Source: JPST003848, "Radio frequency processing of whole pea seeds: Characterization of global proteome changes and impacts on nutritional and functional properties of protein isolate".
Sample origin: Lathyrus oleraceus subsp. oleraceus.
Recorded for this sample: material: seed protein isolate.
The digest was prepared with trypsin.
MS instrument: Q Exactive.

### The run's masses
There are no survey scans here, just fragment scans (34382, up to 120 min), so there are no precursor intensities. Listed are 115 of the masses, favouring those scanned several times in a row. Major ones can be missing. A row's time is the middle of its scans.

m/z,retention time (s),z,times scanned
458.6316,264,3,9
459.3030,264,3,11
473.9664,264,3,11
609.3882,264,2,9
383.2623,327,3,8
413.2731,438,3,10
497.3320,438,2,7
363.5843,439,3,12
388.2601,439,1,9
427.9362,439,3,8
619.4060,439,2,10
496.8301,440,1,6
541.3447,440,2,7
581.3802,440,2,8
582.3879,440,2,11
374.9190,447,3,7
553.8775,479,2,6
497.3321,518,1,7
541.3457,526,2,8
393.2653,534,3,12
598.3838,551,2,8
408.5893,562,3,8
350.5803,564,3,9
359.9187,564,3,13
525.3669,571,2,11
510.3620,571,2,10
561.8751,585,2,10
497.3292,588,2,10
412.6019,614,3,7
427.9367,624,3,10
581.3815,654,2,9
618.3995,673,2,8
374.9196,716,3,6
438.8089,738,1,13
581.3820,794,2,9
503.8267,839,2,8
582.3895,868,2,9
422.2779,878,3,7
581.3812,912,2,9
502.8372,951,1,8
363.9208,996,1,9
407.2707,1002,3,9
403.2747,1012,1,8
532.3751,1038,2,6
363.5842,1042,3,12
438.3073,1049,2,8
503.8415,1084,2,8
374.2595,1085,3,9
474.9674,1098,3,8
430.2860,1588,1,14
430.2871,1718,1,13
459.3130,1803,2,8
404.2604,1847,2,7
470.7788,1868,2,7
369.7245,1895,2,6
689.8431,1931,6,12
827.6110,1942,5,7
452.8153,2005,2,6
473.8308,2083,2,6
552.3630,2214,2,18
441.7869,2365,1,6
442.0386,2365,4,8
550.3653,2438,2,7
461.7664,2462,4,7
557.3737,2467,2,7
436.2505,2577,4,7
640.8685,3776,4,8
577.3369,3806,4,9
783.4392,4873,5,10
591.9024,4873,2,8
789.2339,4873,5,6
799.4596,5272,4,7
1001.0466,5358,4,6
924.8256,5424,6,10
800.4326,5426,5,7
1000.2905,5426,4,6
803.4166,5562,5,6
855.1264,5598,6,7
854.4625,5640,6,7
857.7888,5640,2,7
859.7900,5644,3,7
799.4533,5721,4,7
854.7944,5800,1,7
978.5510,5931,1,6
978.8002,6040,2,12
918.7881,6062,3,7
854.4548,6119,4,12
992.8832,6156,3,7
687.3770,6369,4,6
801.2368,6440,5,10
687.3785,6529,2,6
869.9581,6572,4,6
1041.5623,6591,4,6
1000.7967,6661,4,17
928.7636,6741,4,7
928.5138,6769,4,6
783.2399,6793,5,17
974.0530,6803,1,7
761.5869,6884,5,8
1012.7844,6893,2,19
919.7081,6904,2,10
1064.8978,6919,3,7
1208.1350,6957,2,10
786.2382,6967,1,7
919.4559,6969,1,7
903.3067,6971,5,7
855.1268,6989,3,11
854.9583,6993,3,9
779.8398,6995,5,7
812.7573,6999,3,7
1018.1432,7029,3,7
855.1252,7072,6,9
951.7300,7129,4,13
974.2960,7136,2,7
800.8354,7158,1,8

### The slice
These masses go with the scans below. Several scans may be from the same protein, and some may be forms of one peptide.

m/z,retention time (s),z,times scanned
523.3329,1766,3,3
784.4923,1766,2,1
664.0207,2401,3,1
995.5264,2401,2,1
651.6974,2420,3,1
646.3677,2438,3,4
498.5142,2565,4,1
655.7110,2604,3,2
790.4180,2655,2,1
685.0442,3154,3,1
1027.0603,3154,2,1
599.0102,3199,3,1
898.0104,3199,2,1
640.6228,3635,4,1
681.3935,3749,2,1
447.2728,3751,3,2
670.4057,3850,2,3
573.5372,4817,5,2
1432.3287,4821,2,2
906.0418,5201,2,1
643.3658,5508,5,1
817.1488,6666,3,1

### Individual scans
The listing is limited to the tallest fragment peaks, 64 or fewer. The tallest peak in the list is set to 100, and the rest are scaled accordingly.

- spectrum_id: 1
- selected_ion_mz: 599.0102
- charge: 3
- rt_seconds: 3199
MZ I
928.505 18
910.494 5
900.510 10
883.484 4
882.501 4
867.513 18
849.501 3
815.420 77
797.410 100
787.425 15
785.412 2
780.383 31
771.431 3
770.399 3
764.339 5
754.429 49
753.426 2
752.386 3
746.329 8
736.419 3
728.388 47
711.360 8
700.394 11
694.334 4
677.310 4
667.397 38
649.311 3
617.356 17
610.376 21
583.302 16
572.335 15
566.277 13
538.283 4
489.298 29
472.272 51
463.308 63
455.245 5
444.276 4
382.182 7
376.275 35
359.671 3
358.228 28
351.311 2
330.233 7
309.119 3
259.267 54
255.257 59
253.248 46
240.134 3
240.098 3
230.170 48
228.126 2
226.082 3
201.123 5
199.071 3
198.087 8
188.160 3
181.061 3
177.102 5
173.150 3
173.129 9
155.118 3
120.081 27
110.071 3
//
Matched peaks: imm. F = 120.08; int SI-28 = 173.13; int SI = 201.12; whole tag = 230.17; a1 = 330.23; b1 = 358.23; y1 = 376.28; a2 = 444.28; b2-17 = 455.25; y2 = 463.31; b2 = 472.27; a3 = 572.34; b3-17 = 583.30; y3 = 610.38; y4 = 667.40; a4 = 700.39; b4-17 = 711.36; b4 = 728.39; y5-18 = 736.42; y5 = 754.43; a5 = 787.43; b5-18 = 797.41; b5 = 815.42; y6-18 = 849.50; y6 = 867.51; a6 = 900.51; b6-18 = 910.49; b6 = 928.51
First choice: [+229.1629]-QNQQSILSGFSK[+229.1629] (almost certain)

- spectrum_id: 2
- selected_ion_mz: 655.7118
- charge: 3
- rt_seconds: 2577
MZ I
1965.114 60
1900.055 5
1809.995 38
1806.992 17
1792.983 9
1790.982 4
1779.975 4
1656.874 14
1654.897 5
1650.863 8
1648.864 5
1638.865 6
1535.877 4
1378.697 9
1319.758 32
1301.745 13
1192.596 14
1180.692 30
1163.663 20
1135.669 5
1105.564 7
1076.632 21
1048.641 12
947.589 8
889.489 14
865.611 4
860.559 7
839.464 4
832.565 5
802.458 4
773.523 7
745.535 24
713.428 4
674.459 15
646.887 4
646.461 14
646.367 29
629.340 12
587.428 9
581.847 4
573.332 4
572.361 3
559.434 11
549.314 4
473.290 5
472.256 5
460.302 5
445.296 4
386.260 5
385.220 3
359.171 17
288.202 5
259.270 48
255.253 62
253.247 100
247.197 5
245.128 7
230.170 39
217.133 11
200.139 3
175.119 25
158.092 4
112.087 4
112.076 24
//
Matched peaks: imm. R-17 = 112.09; y1-17 = 158.09; y1 = 175.12; whole tag = 230.17; y2 = 288.20; int PFN = 359.17; y3-17 = 385.22; int PFNL = 472.26; y4 = 549.31; a1 = 559.43; b1 = 587.43; y5-17 = 629.34; y5 = 646.37; a2 = 646.46; b2 = 674.46; a3 = 745.54; b3 = 773.52; a4 = 832.57; b11^2 = 839.46; b4 = 860.56; b5 = 947.59; y9 = 1105.56; y10 = 1192.60; b8-18 = 1301.75; b8 = 1319.76; y12 = 1378.70; b12 = 1790.98; precursor = 1965.11
First choice: [+229.1629]-K[+229.1629]SVSSRSEPFNLR (almost certain)

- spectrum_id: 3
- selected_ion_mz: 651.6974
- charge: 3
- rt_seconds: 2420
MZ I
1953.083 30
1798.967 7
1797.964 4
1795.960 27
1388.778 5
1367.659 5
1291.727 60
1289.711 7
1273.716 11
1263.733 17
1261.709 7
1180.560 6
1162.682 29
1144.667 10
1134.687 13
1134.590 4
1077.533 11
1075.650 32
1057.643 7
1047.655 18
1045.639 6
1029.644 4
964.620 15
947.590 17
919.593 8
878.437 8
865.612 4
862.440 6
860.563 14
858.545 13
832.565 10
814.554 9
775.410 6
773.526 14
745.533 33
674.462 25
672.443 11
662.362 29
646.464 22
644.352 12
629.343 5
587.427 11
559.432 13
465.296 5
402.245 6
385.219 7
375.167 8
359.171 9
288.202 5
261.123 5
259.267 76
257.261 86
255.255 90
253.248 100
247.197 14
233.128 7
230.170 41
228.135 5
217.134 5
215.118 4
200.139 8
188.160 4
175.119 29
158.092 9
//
Matched peaks: y1-17 = 158.09; y1 = 175.12; whole tag = 230.17; y2 = 288.20; int P[+15.9949]FN = 375.17; y3-17 = 385.22; y3 = 402.25; b5-18^2 = 465.30; a1 = 559.43; b1 = 587.43; a2 = 646.46; y5 = 662.36; b2 = 674.46; a3 = 745.53; b3 = 773.53; a4 = 832.57; b4 = 860.56; y7 = 878.44; a5 = 919.59; b5 = 947.59; a6 = 1047.66; b6-18 = 1057.64; b6 = 1075.65; a7 = 1134.69; b7-18 = 1144.67; b7 = 1162.68; y10 = 1180.56; a8 = 1263.73; b8-18 = 1273.72; b8 = 1291.73; precursor = 1953.08
First choice: [+229.1629]-K[+229.1629]SVSSQSEP[+15.9949]FNLR (more likely than not)

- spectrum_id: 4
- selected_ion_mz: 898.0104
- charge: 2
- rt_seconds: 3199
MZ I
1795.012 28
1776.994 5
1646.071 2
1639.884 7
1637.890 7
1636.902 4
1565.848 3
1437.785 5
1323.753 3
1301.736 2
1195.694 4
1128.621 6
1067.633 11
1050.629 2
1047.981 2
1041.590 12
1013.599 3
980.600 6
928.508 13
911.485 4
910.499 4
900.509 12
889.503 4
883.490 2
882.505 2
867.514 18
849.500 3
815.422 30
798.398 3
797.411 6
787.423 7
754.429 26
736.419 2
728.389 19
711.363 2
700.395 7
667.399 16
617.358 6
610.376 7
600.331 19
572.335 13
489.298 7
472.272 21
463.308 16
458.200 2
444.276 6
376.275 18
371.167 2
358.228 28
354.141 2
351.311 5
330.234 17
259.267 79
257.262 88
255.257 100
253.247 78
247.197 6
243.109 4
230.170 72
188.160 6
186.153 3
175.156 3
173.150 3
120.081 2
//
Same neutral mass as scan 1, in a different charge state and at about the same time. Recurring here: that scan's b5, b6, y1, y2, y3, y4, y5 and y6.
Matched peaks: imm. F = 120.08; whole tag = 230.17; a1 = 330.23; b1 = 358.23; int NQQ = 371.17; y1 = 376.28; a2 = 444.28; int NQQS = 458.20; y2 = 463.31; b2 = 472.27; a3 = 572.34; b3 = 600.33; y3 = 610.38; y4 = 667.40; a4 = 700.40; b4-17 = 711.36; b4 = 728.39; y5-18 = 736.42; y5 = 754.43; a5 = 787.42; b5-18 = 797.41; b5-17 = 798.40; b5 = 815.42; y6-18 = 849.50; y6 = 867.51; precursor-17^2 = 889.50; a6 = 900.51; b6-18 = 910.50; b6-17 = 911.49; b6 = 928.51; y7 = 980.60; a7 = 1013.60; b7 = 1041.59; y8 = 1067.63; b8 = 1128.62; y9 = 1195.69; y10 = 1323.75; y11 = 1437.79; precursor = 1795.01
First choice: [+229.1629]-QNQQSILSGFSK[+229.1629] (almost certain)

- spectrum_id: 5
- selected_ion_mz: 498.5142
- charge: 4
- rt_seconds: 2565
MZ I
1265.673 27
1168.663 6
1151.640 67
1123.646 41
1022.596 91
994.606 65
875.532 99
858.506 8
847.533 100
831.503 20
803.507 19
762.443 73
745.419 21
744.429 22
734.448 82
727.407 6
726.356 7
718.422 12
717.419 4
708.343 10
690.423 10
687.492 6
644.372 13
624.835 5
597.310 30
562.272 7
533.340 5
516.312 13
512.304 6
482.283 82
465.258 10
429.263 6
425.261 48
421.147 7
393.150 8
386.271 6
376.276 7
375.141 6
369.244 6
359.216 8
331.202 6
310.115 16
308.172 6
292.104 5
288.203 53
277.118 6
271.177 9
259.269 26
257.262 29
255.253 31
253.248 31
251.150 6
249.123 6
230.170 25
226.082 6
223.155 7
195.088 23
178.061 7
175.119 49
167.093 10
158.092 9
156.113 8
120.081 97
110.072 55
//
Matched peaks: imm. H = 110.07; imm. F = 120.08; y1-17 = 158.09; int GH-28 = 167.09; y1 = 175.12; int GH = 195.09; int HI-28 = 223.16; whole tag = 230.17; int FE-28 = 249.12; int HI = 251.15; y2-17 = 271.18; int FE = 277.12; y2 = 288.20; int GHI = 308.17; int N[+0.9840]GH = 310.12; b3^2 = 331.20; b1 = 386.27; y3 = 425.26; b5-18^2 = 429.26; y4-17 = 465.26; y4 = 482.28; b2-17 = 516.31; b2 = 533.34; y5 = 597.31; b8-17^2 = 624.84; b3-17 = 644.37; y6-18 = 708.34; y6 = 726.36; a4 = 734.45; b4-18 = 744.43; b4-17 = 745.42; b4 = 762.44; a5 = 847.53; b5-17 = 858.51; b5 = 875.53; a6 = 994.61; b6 = 1022.60; a7 = 1123.65; b7 = 1151.64; b8 = 1265.67
First choice: [+229.1629]-RFQTLFENEN[+0.9840]GHIR (almost certain)

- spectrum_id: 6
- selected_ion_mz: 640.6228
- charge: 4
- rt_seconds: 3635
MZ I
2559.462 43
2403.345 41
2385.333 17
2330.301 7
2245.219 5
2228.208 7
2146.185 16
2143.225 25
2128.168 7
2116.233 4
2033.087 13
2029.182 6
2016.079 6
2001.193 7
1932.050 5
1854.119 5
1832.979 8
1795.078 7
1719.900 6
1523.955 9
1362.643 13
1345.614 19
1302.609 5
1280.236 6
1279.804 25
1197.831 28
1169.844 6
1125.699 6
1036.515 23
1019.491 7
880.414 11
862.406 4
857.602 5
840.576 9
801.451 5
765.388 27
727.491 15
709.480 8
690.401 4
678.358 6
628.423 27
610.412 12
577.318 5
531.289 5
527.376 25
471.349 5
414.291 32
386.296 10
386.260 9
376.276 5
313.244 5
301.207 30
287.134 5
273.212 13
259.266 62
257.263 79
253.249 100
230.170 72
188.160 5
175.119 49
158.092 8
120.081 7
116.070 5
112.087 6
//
Matched peaks: imm. R-17 = 112.09; imm. F = 120.08; y1-17 = 158.09; y1 = 175.12; whole tag = 230.17; a1 = 273.21; y2-17 = 287.13; b1 = 301.21; a2 = 386.30; b2 = 414.29; int LK[+229.1629] = 471.35; b3 = 527.38; y4 = 531.29; b4-18 = 610.41; b4 = 628.42; y5 = 678.36; b5-18 = 709.48; b5 = 727.49; y6 = 765.39; b6 = 840.58; y7-18 = 862.41; y7 = 880.41; y8-17 = 1019.49; y8 = 1036.52; a7 = 1169.84; b7 = 1197.83; precursor^2 = 1280.24; y11-17 = 1345.61; y11 = 1362.64; b10 = 1523.96; y12 = 1719.90; b12 = 1795.08; y13 = 1832.98; y14 = 1932.05; a14 = 2001.19; y15-17 = 2016.08; b14 = 2029.18; y15 = 2033.09; y16-18 = 2128.17; b15 = 2143.23; y16 = 2146.19; b17 = 2385.33; precursor = 2559.46
First choice: [+229.1629]-AILTVLK[+229.1629]PNDRDSFNLER (almost certain)

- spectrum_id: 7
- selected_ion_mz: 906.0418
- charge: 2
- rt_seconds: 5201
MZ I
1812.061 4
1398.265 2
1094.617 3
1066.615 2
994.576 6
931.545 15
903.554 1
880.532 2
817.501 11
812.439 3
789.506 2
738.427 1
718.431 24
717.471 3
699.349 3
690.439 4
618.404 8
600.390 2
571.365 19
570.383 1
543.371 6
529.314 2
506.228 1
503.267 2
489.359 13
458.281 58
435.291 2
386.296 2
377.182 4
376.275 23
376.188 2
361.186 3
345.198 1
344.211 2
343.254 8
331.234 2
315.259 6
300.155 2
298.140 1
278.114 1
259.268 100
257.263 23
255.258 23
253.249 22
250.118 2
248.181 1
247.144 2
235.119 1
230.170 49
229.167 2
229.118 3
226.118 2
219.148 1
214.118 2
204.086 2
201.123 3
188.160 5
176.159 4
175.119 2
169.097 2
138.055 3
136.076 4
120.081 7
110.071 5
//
Matched peaks: imm. F = 120.08; imm. Y = 136.08; int DI-28 = 201.12; int VN = 214.12; int FV-28 = 219.15; int DI = 229.12; whole tag = 230.17; int FV = 247.14; int NY-28 = 250.12; int NY = 278.11; a1 = 315.26; b1 = 343.25; int FVN = 361.19; int DIF = 376.19; y1 = 376.28; int VNY = 377.18; b2 = 458.28; y2 = 489.36; int NYVE = 506.23; a3 = 543.37; b3 = 571.37; y3-18 = 600.39; y3 = 618.40; a4 = 690.44; y4 = 717.47; b4 = 718.43; a5 = 789.51; b5 = 817.50; y5 = 880.53; a6 = 903.55; b6 = 931.55; y6 = 994.58; a7 = 1066.62; b7 = 1094.62
First choice: [+229.1629]-LDIFVNYVEIK[+229.1629] (almost certain)

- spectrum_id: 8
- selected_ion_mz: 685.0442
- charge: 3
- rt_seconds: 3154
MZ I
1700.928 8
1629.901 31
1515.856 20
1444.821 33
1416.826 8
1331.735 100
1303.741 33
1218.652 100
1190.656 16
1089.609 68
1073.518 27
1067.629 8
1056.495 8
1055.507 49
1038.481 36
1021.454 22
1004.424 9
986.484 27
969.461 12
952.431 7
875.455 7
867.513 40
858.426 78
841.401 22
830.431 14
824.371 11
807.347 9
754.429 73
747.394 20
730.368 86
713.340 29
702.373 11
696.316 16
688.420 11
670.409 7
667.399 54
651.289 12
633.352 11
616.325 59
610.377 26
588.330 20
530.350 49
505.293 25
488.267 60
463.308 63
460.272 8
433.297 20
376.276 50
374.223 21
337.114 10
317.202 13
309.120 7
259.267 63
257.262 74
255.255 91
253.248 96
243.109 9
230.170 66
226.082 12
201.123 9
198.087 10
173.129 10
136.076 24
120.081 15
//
Relative to scan 1, the neutral mass is about 258.10 Da heavier. Recurring here: scan 1's y1, y2, y3, y4, y5 and y6. Moved by the same mass: scan 1's b1 to 616.33 (b4 here), b2 to 730.37 (b5 here), b4 to 986.48 (b7 here), b5 to 1073.52 (b8 here).
Matched peaks: imm. F = 120.08; int SI-28 = 173.13; int SI = 201.12; whole tag = 230.17; int NQ = 243.11; b1 = 317.20; b2 = 374.22; y1 = 376.28; a3 = 460.27; y2 = 463.31; b3 = 488.27; a4 = 588.33; y3 = 610.38; b4 = 616.33; y4 = 667.40; a5 = 702.37; b5-17 = 713.34; b5 = 730.37; y5 = 754.43; a6 = 830.43; b6-17 = 841.40; b6 = 858.43; y6 = 867.51; b7-17 = 969.46; b7 = 986.48; b8-18 = 1055.51; b8-17 = 1056.50; y8 = 1067.63; b8 = 1073.52
First choice: [+229.1629]-SGNQNQQSILSGFSK[+229.1629] (almost certain)

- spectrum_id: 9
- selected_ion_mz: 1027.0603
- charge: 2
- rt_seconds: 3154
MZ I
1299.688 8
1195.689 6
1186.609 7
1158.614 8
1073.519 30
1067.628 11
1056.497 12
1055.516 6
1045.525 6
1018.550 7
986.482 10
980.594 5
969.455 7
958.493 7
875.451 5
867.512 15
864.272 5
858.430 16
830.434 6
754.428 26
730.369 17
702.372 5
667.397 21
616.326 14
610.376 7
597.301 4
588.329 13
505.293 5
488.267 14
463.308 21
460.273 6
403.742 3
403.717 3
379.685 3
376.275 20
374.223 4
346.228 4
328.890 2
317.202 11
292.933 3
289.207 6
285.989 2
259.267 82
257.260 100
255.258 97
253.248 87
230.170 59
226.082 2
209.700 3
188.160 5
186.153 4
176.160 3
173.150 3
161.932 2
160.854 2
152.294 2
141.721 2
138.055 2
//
The same neutral mass as scan 8, at another charge and at about the same time. Shared peaks include that scan's b8, y1, y2, y3, y4, y5, y6 and y8.
Matched peaks: whole tag = 230.17; a1 = 289.21; b1 = 317.20; a2 = 346.23; b2 = 374.22; y1 = 376.28; a3 = 460.27; y2 = 463.31; b3 = 488.27; a4 = 588.33; y3 = 610.38; b4 = 616.33; y4 = 667.40; a5 = 702.37; b5 = 730.37; y5 = 754.43; a6 = 830.43; b6 = 858.43; y6 = 867.51; a7 = 958.49; b7-17 = 969.46; y7 = 980.59; b7 = 986.48; precursor-17^2 = 1018.55; a8 = 1045.53; b8-18 = 1055.52; b8-17 = 1056.50; y8 = 1067.63; b8 = 1073.52; a9 = 1158.61; b9 = 1186.61; y9 = 1195.69; b10 = 1299.69
First choice: [+229.1629]-SGNQNQQSILSGFSK[+229.1629] (almost certain)

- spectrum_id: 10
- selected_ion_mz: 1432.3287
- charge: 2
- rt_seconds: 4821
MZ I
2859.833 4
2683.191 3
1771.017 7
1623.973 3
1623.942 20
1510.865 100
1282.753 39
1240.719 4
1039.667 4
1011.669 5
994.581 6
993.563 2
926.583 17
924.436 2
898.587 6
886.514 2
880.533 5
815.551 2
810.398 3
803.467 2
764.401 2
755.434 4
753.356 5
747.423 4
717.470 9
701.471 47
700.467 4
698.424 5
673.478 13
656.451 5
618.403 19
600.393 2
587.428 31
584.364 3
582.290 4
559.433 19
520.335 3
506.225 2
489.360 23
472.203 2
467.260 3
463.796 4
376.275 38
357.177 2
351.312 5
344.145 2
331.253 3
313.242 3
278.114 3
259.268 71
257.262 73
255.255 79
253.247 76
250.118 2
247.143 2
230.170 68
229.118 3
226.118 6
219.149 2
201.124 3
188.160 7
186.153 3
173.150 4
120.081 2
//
Against scan 7, the neutral mass is about 1052.57 Da heavier. Shared peaks include that scan's y1, y2, y3, y4, y5 and y6. Moved by the same mass: that scan's b2 to 1510.87 (b9 here), b3 to 1623.94 (b10 here), b4 to 1771.02 (b11 here).
Matched peaks: imm. F = 120.08; int DL-28 = 201.12; int FV-28 = 219.15; int PQ = 226.12; int DL = 229.12; whole tag = 230.17; int FV = 247.14; int NY-28 = 250.12; int NY = 278.11; int DLD = 344.15; int LQD = 357.18; y1 = 376.28; int PQLQ = 467.26; int QDLD = 472.20; y2 = 489.36; int NYVE = 506.23; a1 = 559.43; int PQLQD = 582.29; b1 = 587.43; y3-18 = 600.39; y3 = 618.40; a2 = 673.48; b2 = 701.47; y4 = 717.47; b9-17^2 = 747.42; b10-18^2 = 803.47; y5 = 880.53; a4 = 898.59; b4 = 926.58; y6 = 994.58; a5 = 1011.67; b5 = 1039.67; y8 = 1240.72; b7 = 1282.75; b9 = 1510.87; b10 = 1623.94; b11 = 1771.02
First choice: [+229.1629]-K[+229.1629]NPQLQDLDIFVNYVEIK[+229.1629] (almost certain)

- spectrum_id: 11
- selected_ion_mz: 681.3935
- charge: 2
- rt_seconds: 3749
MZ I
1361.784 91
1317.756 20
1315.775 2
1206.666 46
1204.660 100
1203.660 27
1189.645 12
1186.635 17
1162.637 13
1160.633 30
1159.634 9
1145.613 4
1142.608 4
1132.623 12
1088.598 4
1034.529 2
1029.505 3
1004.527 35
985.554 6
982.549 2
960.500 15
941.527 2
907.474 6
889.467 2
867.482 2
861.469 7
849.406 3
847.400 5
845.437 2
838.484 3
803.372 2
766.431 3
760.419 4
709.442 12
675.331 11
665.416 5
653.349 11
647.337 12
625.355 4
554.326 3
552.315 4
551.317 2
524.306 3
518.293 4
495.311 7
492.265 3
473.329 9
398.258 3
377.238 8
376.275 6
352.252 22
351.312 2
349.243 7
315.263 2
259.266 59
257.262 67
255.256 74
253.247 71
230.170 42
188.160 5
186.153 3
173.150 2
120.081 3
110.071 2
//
Matched peaks: none made
First choice: none found

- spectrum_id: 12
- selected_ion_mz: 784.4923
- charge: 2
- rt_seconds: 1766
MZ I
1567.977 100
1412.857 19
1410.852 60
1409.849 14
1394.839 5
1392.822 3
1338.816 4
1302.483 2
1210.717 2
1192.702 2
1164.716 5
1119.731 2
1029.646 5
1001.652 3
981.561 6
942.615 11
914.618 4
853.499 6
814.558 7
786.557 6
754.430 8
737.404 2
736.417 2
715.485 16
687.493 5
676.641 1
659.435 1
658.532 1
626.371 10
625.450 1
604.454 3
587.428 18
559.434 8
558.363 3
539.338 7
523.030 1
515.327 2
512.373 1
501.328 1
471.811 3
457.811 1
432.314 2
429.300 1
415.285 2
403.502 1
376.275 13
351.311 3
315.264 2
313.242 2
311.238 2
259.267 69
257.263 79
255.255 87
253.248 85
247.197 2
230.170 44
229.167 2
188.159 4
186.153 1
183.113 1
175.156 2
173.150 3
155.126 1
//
Matched peaks: whole tag = 230.17; y1 = 376.28; b4^2 = 471.81; b5^2 = 515.33; y2 = 539.34; a1 = 559.43; b1 = 587.43; y3 = 626.37; a2 = 687.49; b2 = 715.49; y4-18 = 736.42; y4-17 = 737.40; y4 = 754.43; a3 = 786.56; b3 = 814.56; y5 = 853.50; a4 = 914.62; b4 = 942.62; y6 = 981.56; a5 = 1001.65; b5 = 1029.65; a6 = 1164.72; b6 = 1192.70; precursor = 1567.98
First choice: [+229.1629]-K[+229.1629]QVQSYK[+229.1629] (almost certain)

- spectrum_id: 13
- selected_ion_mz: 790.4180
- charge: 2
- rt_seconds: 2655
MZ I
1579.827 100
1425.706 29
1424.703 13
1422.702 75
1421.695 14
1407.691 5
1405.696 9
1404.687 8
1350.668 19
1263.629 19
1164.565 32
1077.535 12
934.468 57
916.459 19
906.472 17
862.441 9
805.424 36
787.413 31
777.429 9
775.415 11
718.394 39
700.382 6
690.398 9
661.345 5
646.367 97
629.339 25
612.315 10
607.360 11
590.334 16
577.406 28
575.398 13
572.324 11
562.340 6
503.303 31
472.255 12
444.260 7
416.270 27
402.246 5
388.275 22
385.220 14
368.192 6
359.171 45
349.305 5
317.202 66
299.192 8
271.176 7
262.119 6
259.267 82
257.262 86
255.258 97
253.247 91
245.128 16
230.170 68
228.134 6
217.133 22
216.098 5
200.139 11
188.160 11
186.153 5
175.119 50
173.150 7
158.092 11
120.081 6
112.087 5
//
Matched peaks: imm. R-17 = 112.09; imm. F = 120.08; y1-17 = 158.09; y1 = 175.12; int NL-28 = 200.14; int SQ = 216.10; int PF-28 = 217.13; int NL = 228.13; whole tag = 230.17; int PF = 245.13; int FN = 262.12; y2-17 = 271.18; b1 = 317.20; int PFN = 359.17; y3-17 = 385.22; a2 = 388.28; y3 = 402.25; b2 = 416.27; int PFNL = 472.26; b3 = 503.30; a4 = 562.34; b4-18 = 572.32; b4 = 590.33; y5-17 = 629.34; y5 = 646.37; a5 = 690.40; b5-18 = 700.38; b5 = 718.39; y6 = 775.42; a6 = 777.43; b6-18 = 787.41; b6 = 805.42; y7 = 862.44; a7 = 906.47; b7-18 = 916.46; b7 = 934.47; y9 = 1077.54; y10 = 1164.57; y11 = 1263.63; precursor = 1579.83
First choice: [+229.1629]-SVSSQSEPFNLR (almost certain)

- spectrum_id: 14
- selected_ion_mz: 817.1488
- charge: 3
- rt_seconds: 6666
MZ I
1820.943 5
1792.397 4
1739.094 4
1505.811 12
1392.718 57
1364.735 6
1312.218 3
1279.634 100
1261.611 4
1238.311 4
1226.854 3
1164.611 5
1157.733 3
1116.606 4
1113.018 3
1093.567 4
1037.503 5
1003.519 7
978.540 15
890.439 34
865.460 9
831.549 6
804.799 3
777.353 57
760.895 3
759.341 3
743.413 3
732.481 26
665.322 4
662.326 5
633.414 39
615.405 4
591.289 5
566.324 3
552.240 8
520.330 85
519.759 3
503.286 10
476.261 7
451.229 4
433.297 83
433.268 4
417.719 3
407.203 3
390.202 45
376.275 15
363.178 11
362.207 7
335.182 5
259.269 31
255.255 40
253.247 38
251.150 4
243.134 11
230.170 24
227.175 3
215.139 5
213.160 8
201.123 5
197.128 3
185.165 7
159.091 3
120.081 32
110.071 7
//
Matched peaks: imm. F = 120.08; whole tag = 230.17; y1 = 376.28; y2 = 433.30; y3 = 520.33; y4-18 = 615.41; y4 = 633.41; y5 = 732.48; y6 = 831.55
First choice: [+229.1629]-FLPQQTDADFILVVLSGK[+229.1629] (highly likely)

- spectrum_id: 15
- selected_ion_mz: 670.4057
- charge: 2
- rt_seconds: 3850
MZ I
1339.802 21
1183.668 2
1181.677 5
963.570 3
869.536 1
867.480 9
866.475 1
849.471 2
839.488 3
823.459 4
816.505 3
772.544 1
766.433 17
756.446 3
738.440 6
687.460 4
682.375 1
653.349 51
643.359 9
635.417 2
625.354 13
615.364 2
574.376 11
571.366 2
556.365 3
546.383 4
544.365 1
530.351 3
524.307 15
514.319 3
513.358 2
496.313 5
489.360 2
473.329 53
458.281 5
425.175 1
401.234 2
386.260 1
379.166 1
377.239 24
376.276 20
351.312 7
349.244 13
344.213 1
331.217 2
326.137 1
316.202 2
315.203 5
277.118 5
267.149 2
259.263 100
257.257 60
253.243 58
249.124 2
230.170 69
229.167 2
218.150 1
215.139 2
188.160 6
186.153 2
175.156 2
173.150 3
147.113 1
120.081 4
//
Matched peaks: imm. F = 120.08; whole tag = 230.17; a1 = 349.24; y1 = 376.28; b1 = 377.24; y2 = 473.33; a2 = 496.31; b2 = 524.31; y3-18 = 556.37; y3 = 574.38; a3 = 625.35; b3 = 653.35; y4 = 687.46; a4 = 738.44; b4 = 766.43; y5 = 816.51; a5 = 839.49; b5-18 = 849.47; b5 = 867.48; y6 = 963.57; precursor = 1339.80
First choice: [+229.1629]-FFEITPK[+229.1629] (almost certain)

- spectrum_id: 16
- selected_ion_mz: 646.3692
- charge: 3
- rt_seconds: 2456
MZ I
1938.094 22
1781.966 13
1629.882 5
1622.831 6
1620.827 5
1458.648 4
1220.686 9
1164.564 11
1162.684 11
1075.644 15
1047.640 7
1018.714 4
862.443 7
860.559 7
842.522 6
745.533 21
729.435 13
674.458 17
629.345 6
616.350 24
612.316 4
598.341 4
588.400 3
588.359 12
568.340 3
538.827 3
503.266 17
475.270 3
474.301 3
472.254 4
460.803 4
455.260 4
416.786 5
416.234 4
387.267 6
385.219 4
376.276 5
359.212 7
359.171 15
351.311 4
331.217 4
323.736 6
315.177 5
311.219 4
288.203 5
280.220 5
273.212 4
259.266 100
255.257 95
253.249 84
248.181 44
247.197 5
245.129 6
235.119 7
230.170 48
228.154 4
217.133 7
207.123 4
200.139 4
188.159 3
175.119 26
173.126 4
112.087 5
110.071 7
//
Relative to scan 13, the neutral mass is about 357.26 Da heavier. Recurring here: scan 13's y1, y7 and y10. Shifted by that mass: scan 13's b1 to 674.46 (b2 here), b3 to 860.56 (b4 here), b5 to 1075.64 (b6 here), b6 to 1162.68 (b7 here).
Matched peaks: imm. R-17 = 112.09; y1 = 175.12; whole tag = 230.17; y2 = 288.20; y5-17^2 = 315.18; y3-17 = 385.22; b3^2 = 387.27; b5^2 = 474.30; y5-17 = 629.35; b2 = 674.46; a3 = 745.53; b4 = 860.56; y7 = 862.44; b6 = 1075.64; b7 = 1162.68; y10 = 1164.56
First choice: [+229.1629]-K[+229.1629]SVSSQSEPFNLR (almost certain)

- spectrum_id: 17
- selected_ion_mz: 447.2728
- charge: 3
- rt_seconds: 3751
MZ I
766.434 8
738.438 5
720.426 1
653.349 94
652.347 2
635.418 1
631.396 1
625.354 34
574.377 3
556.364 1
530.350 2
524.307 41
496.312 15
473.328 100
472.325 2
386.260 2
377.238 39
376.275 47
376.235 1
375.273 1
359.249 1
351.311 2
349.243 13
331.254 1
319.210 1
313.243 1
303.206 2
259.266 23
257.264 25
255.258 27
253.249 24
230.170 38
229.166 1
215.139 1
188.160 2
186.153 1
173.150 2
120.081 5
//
Same neutral mass as scan 15, at another charge, but 2 min earlier. Shared peaks include scan 15's b1, b2, b3, b4, y1, y2 and y3.
Matched peaks: imm. F = 120.08; int IT = 215.14; whole tag = 230.17; a1 = 349.24; y1-17 = 359.25; y1 = 376.28; b1 = 377.24; y2 = 473.33; a2 = 496.31; b2 = 524.31; y3-18 = 556.36; y3 = 574.38; a3 = 625.35; b3 = 653.35; a4 = 738.44; b4 = 766.43
First choice: [+229.1629]-FFEITPK[+229.1629] (almost certain)

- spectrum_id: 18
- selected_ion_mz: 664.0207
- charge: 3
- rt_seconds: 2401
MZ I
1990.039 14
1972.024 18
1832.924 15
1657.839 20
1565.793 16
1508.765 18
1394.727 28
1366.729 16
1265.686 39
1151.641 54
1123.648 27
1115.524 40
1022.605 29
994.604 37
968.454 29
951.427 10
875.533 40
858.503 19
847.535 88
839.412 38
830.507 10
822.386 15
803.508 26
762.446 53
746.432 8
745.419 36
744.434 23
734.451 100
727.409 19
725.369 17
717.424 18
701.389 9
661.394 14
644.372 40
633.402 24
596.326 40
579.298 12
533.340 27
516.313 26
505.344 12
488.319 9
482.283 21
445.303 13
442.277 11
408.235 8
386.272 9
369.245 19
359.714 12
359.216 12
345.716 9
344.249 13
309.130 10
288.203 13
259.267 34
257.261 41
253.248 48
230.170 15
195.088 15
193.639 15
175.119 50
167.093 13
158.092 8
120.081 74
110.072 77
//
Relative to scan 5, the neutral mass is about 0.99 Da lighter. Shared peaks include scan 5's b4, b5, b6, b7, b8, y1, y2 and y4. Shifted by that mass: scan 5's y5 to 596.33, y6 to 725.37.
Matched peaks: imm. H = 110.07; imm. F = 120.08; y1-17 = 158.09; int GH-28 = 167.09; y1 = 175.12; b1^2 = 193.64; int GH = 195.09; whole tag = 230.17; y2 = 288.20; int NGH = 309.13; b1 = 386.27; y3-17 = 408.24; y4 = 482.28; a2 = 505.34; b2-17 = 516.31; b2 = 533.34; y5-17 = 579.30; y5 = 596.33; a3 = 633.40; b3-17 = 644.37; b3 = 661.39; y6 = 725.37; a4 = 734.45; b4-18 = 744.43; b4-17 = 745.42; b4 = 762.45; y7-17 = 822.39; y7 = 839.41; a5 = 847.54; b5-17 = 858.50; b5 = 875.53; y8-17 = 951.43; y8 = 968.45; a6 = 994.60; b6 = 1022.61; y9 = 1115.52; a7 = 1123.65; b7 = 1151.64; b8 = 1265.69; a9 = 1366.73; b9 = 1394.73; b10 = 1508.77; b11 = 1565.79; precursor = 1990.04
First choice: [+229.1629]-RFQTLFENENGHIR (almost certain)

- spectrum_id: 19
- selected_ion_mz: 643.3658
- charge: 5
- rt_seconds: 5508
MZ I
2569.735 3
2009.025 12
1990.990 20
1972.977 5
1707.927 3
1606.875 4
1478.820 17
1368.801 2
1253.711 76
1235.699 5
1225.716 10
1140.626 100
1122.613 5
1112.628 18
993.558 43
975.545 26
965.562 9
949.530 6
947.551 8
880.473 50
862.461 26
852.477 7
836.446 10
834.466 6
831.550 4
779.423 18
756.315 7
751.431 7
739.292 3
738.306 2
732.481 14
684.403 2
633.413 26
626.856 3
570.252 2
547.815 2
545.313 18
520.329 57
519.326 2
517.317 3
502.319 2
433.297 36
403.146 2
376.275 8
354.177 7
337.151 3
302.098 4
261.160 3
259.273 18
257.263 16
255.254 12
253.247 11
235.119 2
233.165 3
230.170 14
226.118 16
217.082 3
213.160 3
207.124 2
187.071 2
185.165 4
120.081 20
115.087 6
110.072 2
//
Compared with scan 14, this peptide measures about 763.37 Da heavier. Recurring here: that scan's y1, y2, y3, y4, y5 and y6.
Matched peaks: imm. H = 110.07; imm. F = 120.08; int LV-28 = 185.17; int DA = 187.07; int PH-28 = 207.12; int LV = 213.16; int TD = 217.08; int PQ = 226.12; whole tag = 230.17; int IF-28 = 233.17; int PH = 235.12; int IF = 261.16; int DAD = 302.10; int PQQ = 354.18; y1 = 376.28; int TDAD = 403.15; y2 = 433.30; y3-18 = 502.32; a2 = 517.32; y3 = 520.33; b2 = 545.31; int PQQTD = 570.25; y4 = 633.41; y5 = 732.48; a4 = 751.43; b4 = 779.42; y6 = 831.55; a5 = 852.48; b5-18 = 862.46; b5 = 880.47; a6 = 965.56; b6-18 = 975.55; b6 = 993.56; a7 = 1112.63; b7-18 = 1122.61; b7 = 1140.63; a8 = 1225.72; b8-18 = 1235.70; b8 = 1253.71; b10 = 1478.82; b11 = 1606.88; b12 = 1707.93; b15-18 = 1990.99; b15 = 2009.03
First choice: [+229.1629]-SK[+100.0160]PHTIFLPQQTDADFILVVLSGK[+229.1629] (highly likely)

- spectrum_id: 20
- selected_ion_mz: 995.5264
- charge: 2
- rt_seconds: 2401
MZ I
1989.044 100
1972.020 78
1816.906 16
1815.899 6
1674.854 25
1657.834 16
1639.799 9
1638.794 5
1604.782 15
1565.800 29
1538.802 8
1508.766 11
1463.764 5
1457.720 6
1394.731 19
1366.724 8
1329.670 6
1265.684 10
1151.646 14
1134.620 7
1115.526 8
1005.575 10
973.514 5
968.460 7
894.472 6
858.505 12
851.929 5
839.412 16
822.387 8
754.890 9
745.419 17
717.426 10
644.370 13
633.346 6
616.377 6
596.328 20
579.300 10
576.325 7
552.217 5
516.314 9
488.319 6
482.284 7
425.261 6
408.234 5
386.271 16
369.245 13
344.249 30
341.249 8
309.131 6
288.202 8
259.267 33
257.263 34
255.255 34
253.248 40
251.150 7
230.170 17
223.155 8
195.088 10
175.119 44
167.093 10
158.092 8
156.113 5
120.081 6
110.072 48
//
The same neutral mass as scan 18, at another charge and at about the same time. Shared peaks include scan 18's b11, y1, y2, y4, y5, y7, y8 and y9.
Matched peaks: imm. H = 110.07; imm. F = 120.08; y1-17 = 158.09; int GH-28 = 167.09; y1 = 175.12; int GH = 195.09; int HI-28 = 223.16; whole tag = 230.17; int HI = 251.15; y2 = 288.20; int NGH = 309.13; b1 = 386.27; y3-17 = 408.23; y3 = 425.26; y4 = 482.28; b2-17 = 516.31; b7^2 = 576.33; y5-17 = 579.30; y5 = 596.33; b8^2 = 633.35; b3-17 = 644.37; b4-17 = 745.42; b10^2 = 754.89; y7-17 = 822.39; y7 = 839.41; b12^2 = 851.93; b5-17 = 858.51; y8 = 968.46; b6-17 = 1005.58; y9 = 1115.53; b7-17 = 1134.62; b7 = 1151.65; b8 = 1265.68; y11 = 1329.67; a9 = 1366.72; b9 = 1394.73; y12 = 1457.72; b10 = 1508.77; b11 = 1565.80; y13 = 1604.78
First choice: [+229.1629]-RFQTLFENENGHIR (almost certain)

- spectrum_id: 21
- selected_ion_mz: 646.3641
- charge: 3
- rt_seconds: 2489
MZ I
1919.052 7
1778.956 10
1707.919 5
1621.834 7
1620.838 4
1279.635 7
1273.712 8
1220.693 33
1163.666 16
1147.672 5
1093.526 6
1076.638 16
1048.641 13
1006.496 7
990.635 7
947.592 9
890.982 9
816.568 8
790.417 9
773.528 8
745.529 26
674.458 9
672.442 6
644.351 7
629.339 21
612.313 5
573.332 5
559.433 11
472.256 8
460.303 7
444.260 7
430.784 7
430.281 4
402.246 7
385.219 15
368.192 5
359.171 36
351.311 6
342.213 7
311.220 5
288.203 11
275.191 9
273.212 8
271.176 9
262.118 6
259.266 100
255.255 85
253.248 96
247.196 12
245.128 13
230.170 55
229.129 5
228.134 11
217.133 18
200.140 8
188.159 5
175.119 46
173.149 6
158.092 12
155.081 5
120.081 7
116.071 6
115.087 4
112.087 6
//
Same precursor as scan 16. Shared peaks include scan 16's b2, y1 and y2.
Matched peaks: imm. R-17 = 112.09; imm. F = 120.08; y1-17 = 158.09; y1 = 175.12; whole tag = 230.17; y2-17 = 271.18; y2 = 288.20; int PFN = 359.17; y3-17 = 385.22; y3 = 402.25; b4^2 = 430.78; int PFNL = 472.26; a1 = 559.43; b7-17^2 = 573.33; y5-17 = 629.34; b2 = 674.46; a3 = 745.53; b3 = 773.53; b5 = 947.59; b8-18 = 1273.71
First choice: [+229.1629]-K[+229.1629]SVSSQSEPFNLR (highly likely)

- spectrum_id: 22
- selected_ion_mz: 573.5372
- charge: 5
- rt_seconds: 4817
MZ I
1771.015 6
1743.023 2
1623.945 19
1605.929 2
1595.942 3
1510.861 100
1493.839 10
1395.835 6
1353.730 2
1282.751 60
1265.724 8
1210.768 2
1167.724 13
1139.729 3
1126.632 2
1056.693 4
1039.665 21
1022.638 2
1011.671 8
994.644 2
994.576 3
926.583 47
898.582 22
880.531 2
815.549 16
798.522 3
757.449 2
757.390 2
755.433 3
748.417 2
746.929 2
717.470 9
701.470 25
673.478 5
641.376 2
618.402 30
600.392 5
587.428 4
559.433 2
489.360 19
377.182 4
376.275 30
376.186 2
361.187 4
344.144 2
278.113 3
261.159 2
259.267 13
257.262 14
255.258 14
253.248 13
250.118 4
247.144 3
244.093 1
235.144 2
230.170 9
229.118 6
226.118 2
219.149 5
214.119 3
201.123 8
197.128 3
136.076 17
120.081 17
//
The same neutral mass as scan 10, in a different charge state and at about the same time. The peaks in common include scan 10's b10, b11, y1, y2, y3, y4, y5 and y6.
Matched peaks: imm. F = 120.08; imm. Y = 136.08; int DL-28 = 201.12; int VN = 214.12; int FV-28 = 219.15; int PQ = 226.12; int DL = 229.12; whole tag = 230.17; int QD = 244.09; int FV = 247.14; int NY-28 = 250.12; int IF = 261.16; int NY = 278.11; int DLD = 344.14; int FVN = 361.19; int DIF = 376.19; y1 = 376.28; int VNY = 377.18; y2 = 489.36; a1 = 559.43; b1 = 587.43; y3-18 = 600.39; y3 = 618.40; a2 = 673.48; b2 = 701.47; y4 = 717.47; b9-18^2 = 746.93; b3 = 798.52; y5 = 880.53; a4 = 898.58; b4 = 926.58; y6 = 994.58; a5 = 1011.67; b5-17 = 1022.64; b5 = 1039.67; a6 = 1139.73; b6 = 1167.72; b7-17 = 1265.72; b7 = 1282.75; b8 = 1395.84; b9-17 = 1493.84; b9 = 1510.86; a10 = 1595.94; b10-18 = 1605.93; b10 = 1623.95; a11 = 1743.02; b11 = 1771.02
First choice: [+229.1629]-K[+229.1629]NPQLQDLDIFVNYVEIK[+229.1629] (almost certain)

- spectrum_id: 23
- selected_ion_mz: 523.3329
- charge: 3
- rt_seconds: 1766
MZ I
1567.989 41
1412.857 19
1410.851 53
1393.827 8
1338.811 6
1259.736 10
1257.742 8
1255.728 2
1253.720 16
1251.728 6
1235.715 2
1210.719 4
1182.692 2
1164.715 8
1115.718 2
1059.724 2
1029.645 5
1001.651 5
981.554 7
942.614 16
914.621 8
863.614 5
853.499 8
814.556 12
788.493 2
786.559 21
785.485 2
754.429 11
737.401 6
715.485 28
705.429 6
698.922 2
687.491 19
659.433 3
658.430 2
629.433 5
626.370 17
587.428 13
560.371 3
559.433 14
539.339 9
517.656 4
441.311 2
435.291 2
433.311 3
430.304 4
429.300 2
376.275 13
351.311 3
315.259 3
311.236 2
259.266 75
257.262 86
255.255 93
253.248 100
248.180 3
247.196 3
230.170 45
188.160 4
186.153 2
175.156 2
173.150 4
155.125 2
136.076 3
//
The same neutral mass as scan 12, in a different charge state and at about the same time. The peaks in common include scan 12's b4, b5, y1, y2, y3, y4, y5 and y6.
Matched peaks: imm. Y = 136.08; whole tag = 230.17; y1 = 376.28; precursor-17^3 = 517.66; y2 = 539.34; a1 = 559.43; b1 = 587.43; y3 = 626.37; a2 = 687.49; b2 = 715.49; y4-17 = 737.40; y4 = 754.43; a3 = 786.56; b3 = 814.56; y5 = 853.50; a4 = 914.62; b4 = 942.61; y6 = 981.55; a5 = 1001.65; b5 = 1029.65
First choice: [+229.1629]-K[+229.1629]QVQSYK[+229.1629] (almost certain)

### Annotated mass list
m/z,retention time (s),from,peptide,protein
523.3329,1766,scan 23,[+229.1629]-K[+229.1629]QVQSYK[+229.1629],Cupin type-1 domain-containing protein (A0A9D5AEW2)
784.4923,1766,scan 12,[+229.1629]-K[+229.1629]QVQSYK[+229.1629],Cupin type-1 domain-containing protein (A0A9D5AEW2)
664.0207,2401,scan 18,[+229.1629]-RFQTLFENENGHIR,Cupin type-1 domain-containing protein (A0A9D5AEW2)
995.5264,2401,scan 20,[+229.1629]-RFQTLFENENGHIR,Cupin type-1 domain-containing protein (A0A9D5AEW2)
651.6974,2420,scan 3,[+229.1629]-K[+229.1629]SVSSQSEP[+15.9949]FNLR (uncertain),"a variant or close relative of Cupin type-1 domain-containing protein (A0A9D5AEW2), if the peptide is right"
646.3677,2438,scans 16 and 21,[+229.1629]-K[+229.1629]SVSSQSEPFNLR,a variant or close relative of Cupin type-1 domain-containing protein (A0A9D5AEW2)
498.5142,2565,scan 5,[+229.1629]-RFQTLFENEN[+0.9840]GHIR,Cupin type-1 domain-containing protein (A0A9D5AEW2)
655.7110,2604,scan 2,[+229.1629]-K[+229.1629]SVSSRSEPFNLR,Cupin type-1 domain-containing protein (A0A9D5AEW2)
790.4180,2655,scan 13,[+229.1629]-SVSSQSEPFNLR,a variant or close relative of Cupin type-1 domain-containing protein (A0A9D5AEW2)
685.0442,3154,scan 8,[+229.1629]-SGNQNQQSILSGFSK[+229.1629],Cupin type-1 domain-containing protein (A0A9D5AEW2)
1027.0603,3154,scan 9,[+229.1629]-SGNQNQQSILSGFSK[+229.1629],Cupin type-1 domain-containing protein (A0A9D5AEW2)
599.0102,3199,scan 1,[+229.1629]-QNQQSILSGFSK[+229.1629],Cupin type-1 domain-containing protein (A0A9D5AEW2)
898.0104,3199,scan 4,[+229.1629]-QNQQSILSGFSK[+229.1629],Cupin type-1 domain-containing protein (A0A9D5AEW2)
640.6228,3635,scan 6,[+229.1629]-AILTVLK[+229.1629]PNDRDSFNLER,Cupin type-1 domain-containing protein (A0A9D5AEW2)
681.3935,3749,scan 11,no label,-
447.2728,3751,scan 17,[+229.1629]-FFEITPK[+229.1629],Cupin type-1 domain-containing protein (A0A9D5AEW2)
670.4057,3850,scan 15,[+229.1629]-FFEITPK[+229.1629],Cupin type-1 domain-containing protein (A0A9D5AEW2)
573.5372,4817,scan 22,[+229.1629]-K[+229.1629]NPQLQDLDIFVNYVEIK[+229.1629],Cupin type-1 domain-containing protein (A0A9D5AEW2)
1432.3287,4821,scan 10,[+229.1629]-K[+229.1629]NPQLQDLDIFVNYVEIK[+229.1629],Cupin type-1 domain-containing protein (A0A9D5AEW2)
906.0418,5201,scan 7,[+229.1629]-LDIFVNYVEIK[+229.1629],Cupin type-1 domain-containing protein (A0A9D5AEW2)
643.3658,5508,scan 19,[+229.1629]-SK[+100.0160]PHTIFLPQQTDADFILVVLSGK[+229.1629],Cupin type-1 domain-containing protein (A0A9D5AEW2)
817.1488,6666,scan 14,[+229.1629]-FLPQQTDADFILVVLSGK[+229.1629],Cupin type-1 domain-containing protein (A0A9D5AEW2)

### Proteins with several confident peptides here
- Scans 1, 2, 4, 5, 6, 7, 8, 9, 10, 12, 13, 14, 15, 16, 17, 18, 19, 20, 21, 22 and 23: 13 peptides of Cupin type-1 domain-containing protein (KIW84_050650, A0A9D5AEW2) or of its close relatives. Scan 3 may belong here too.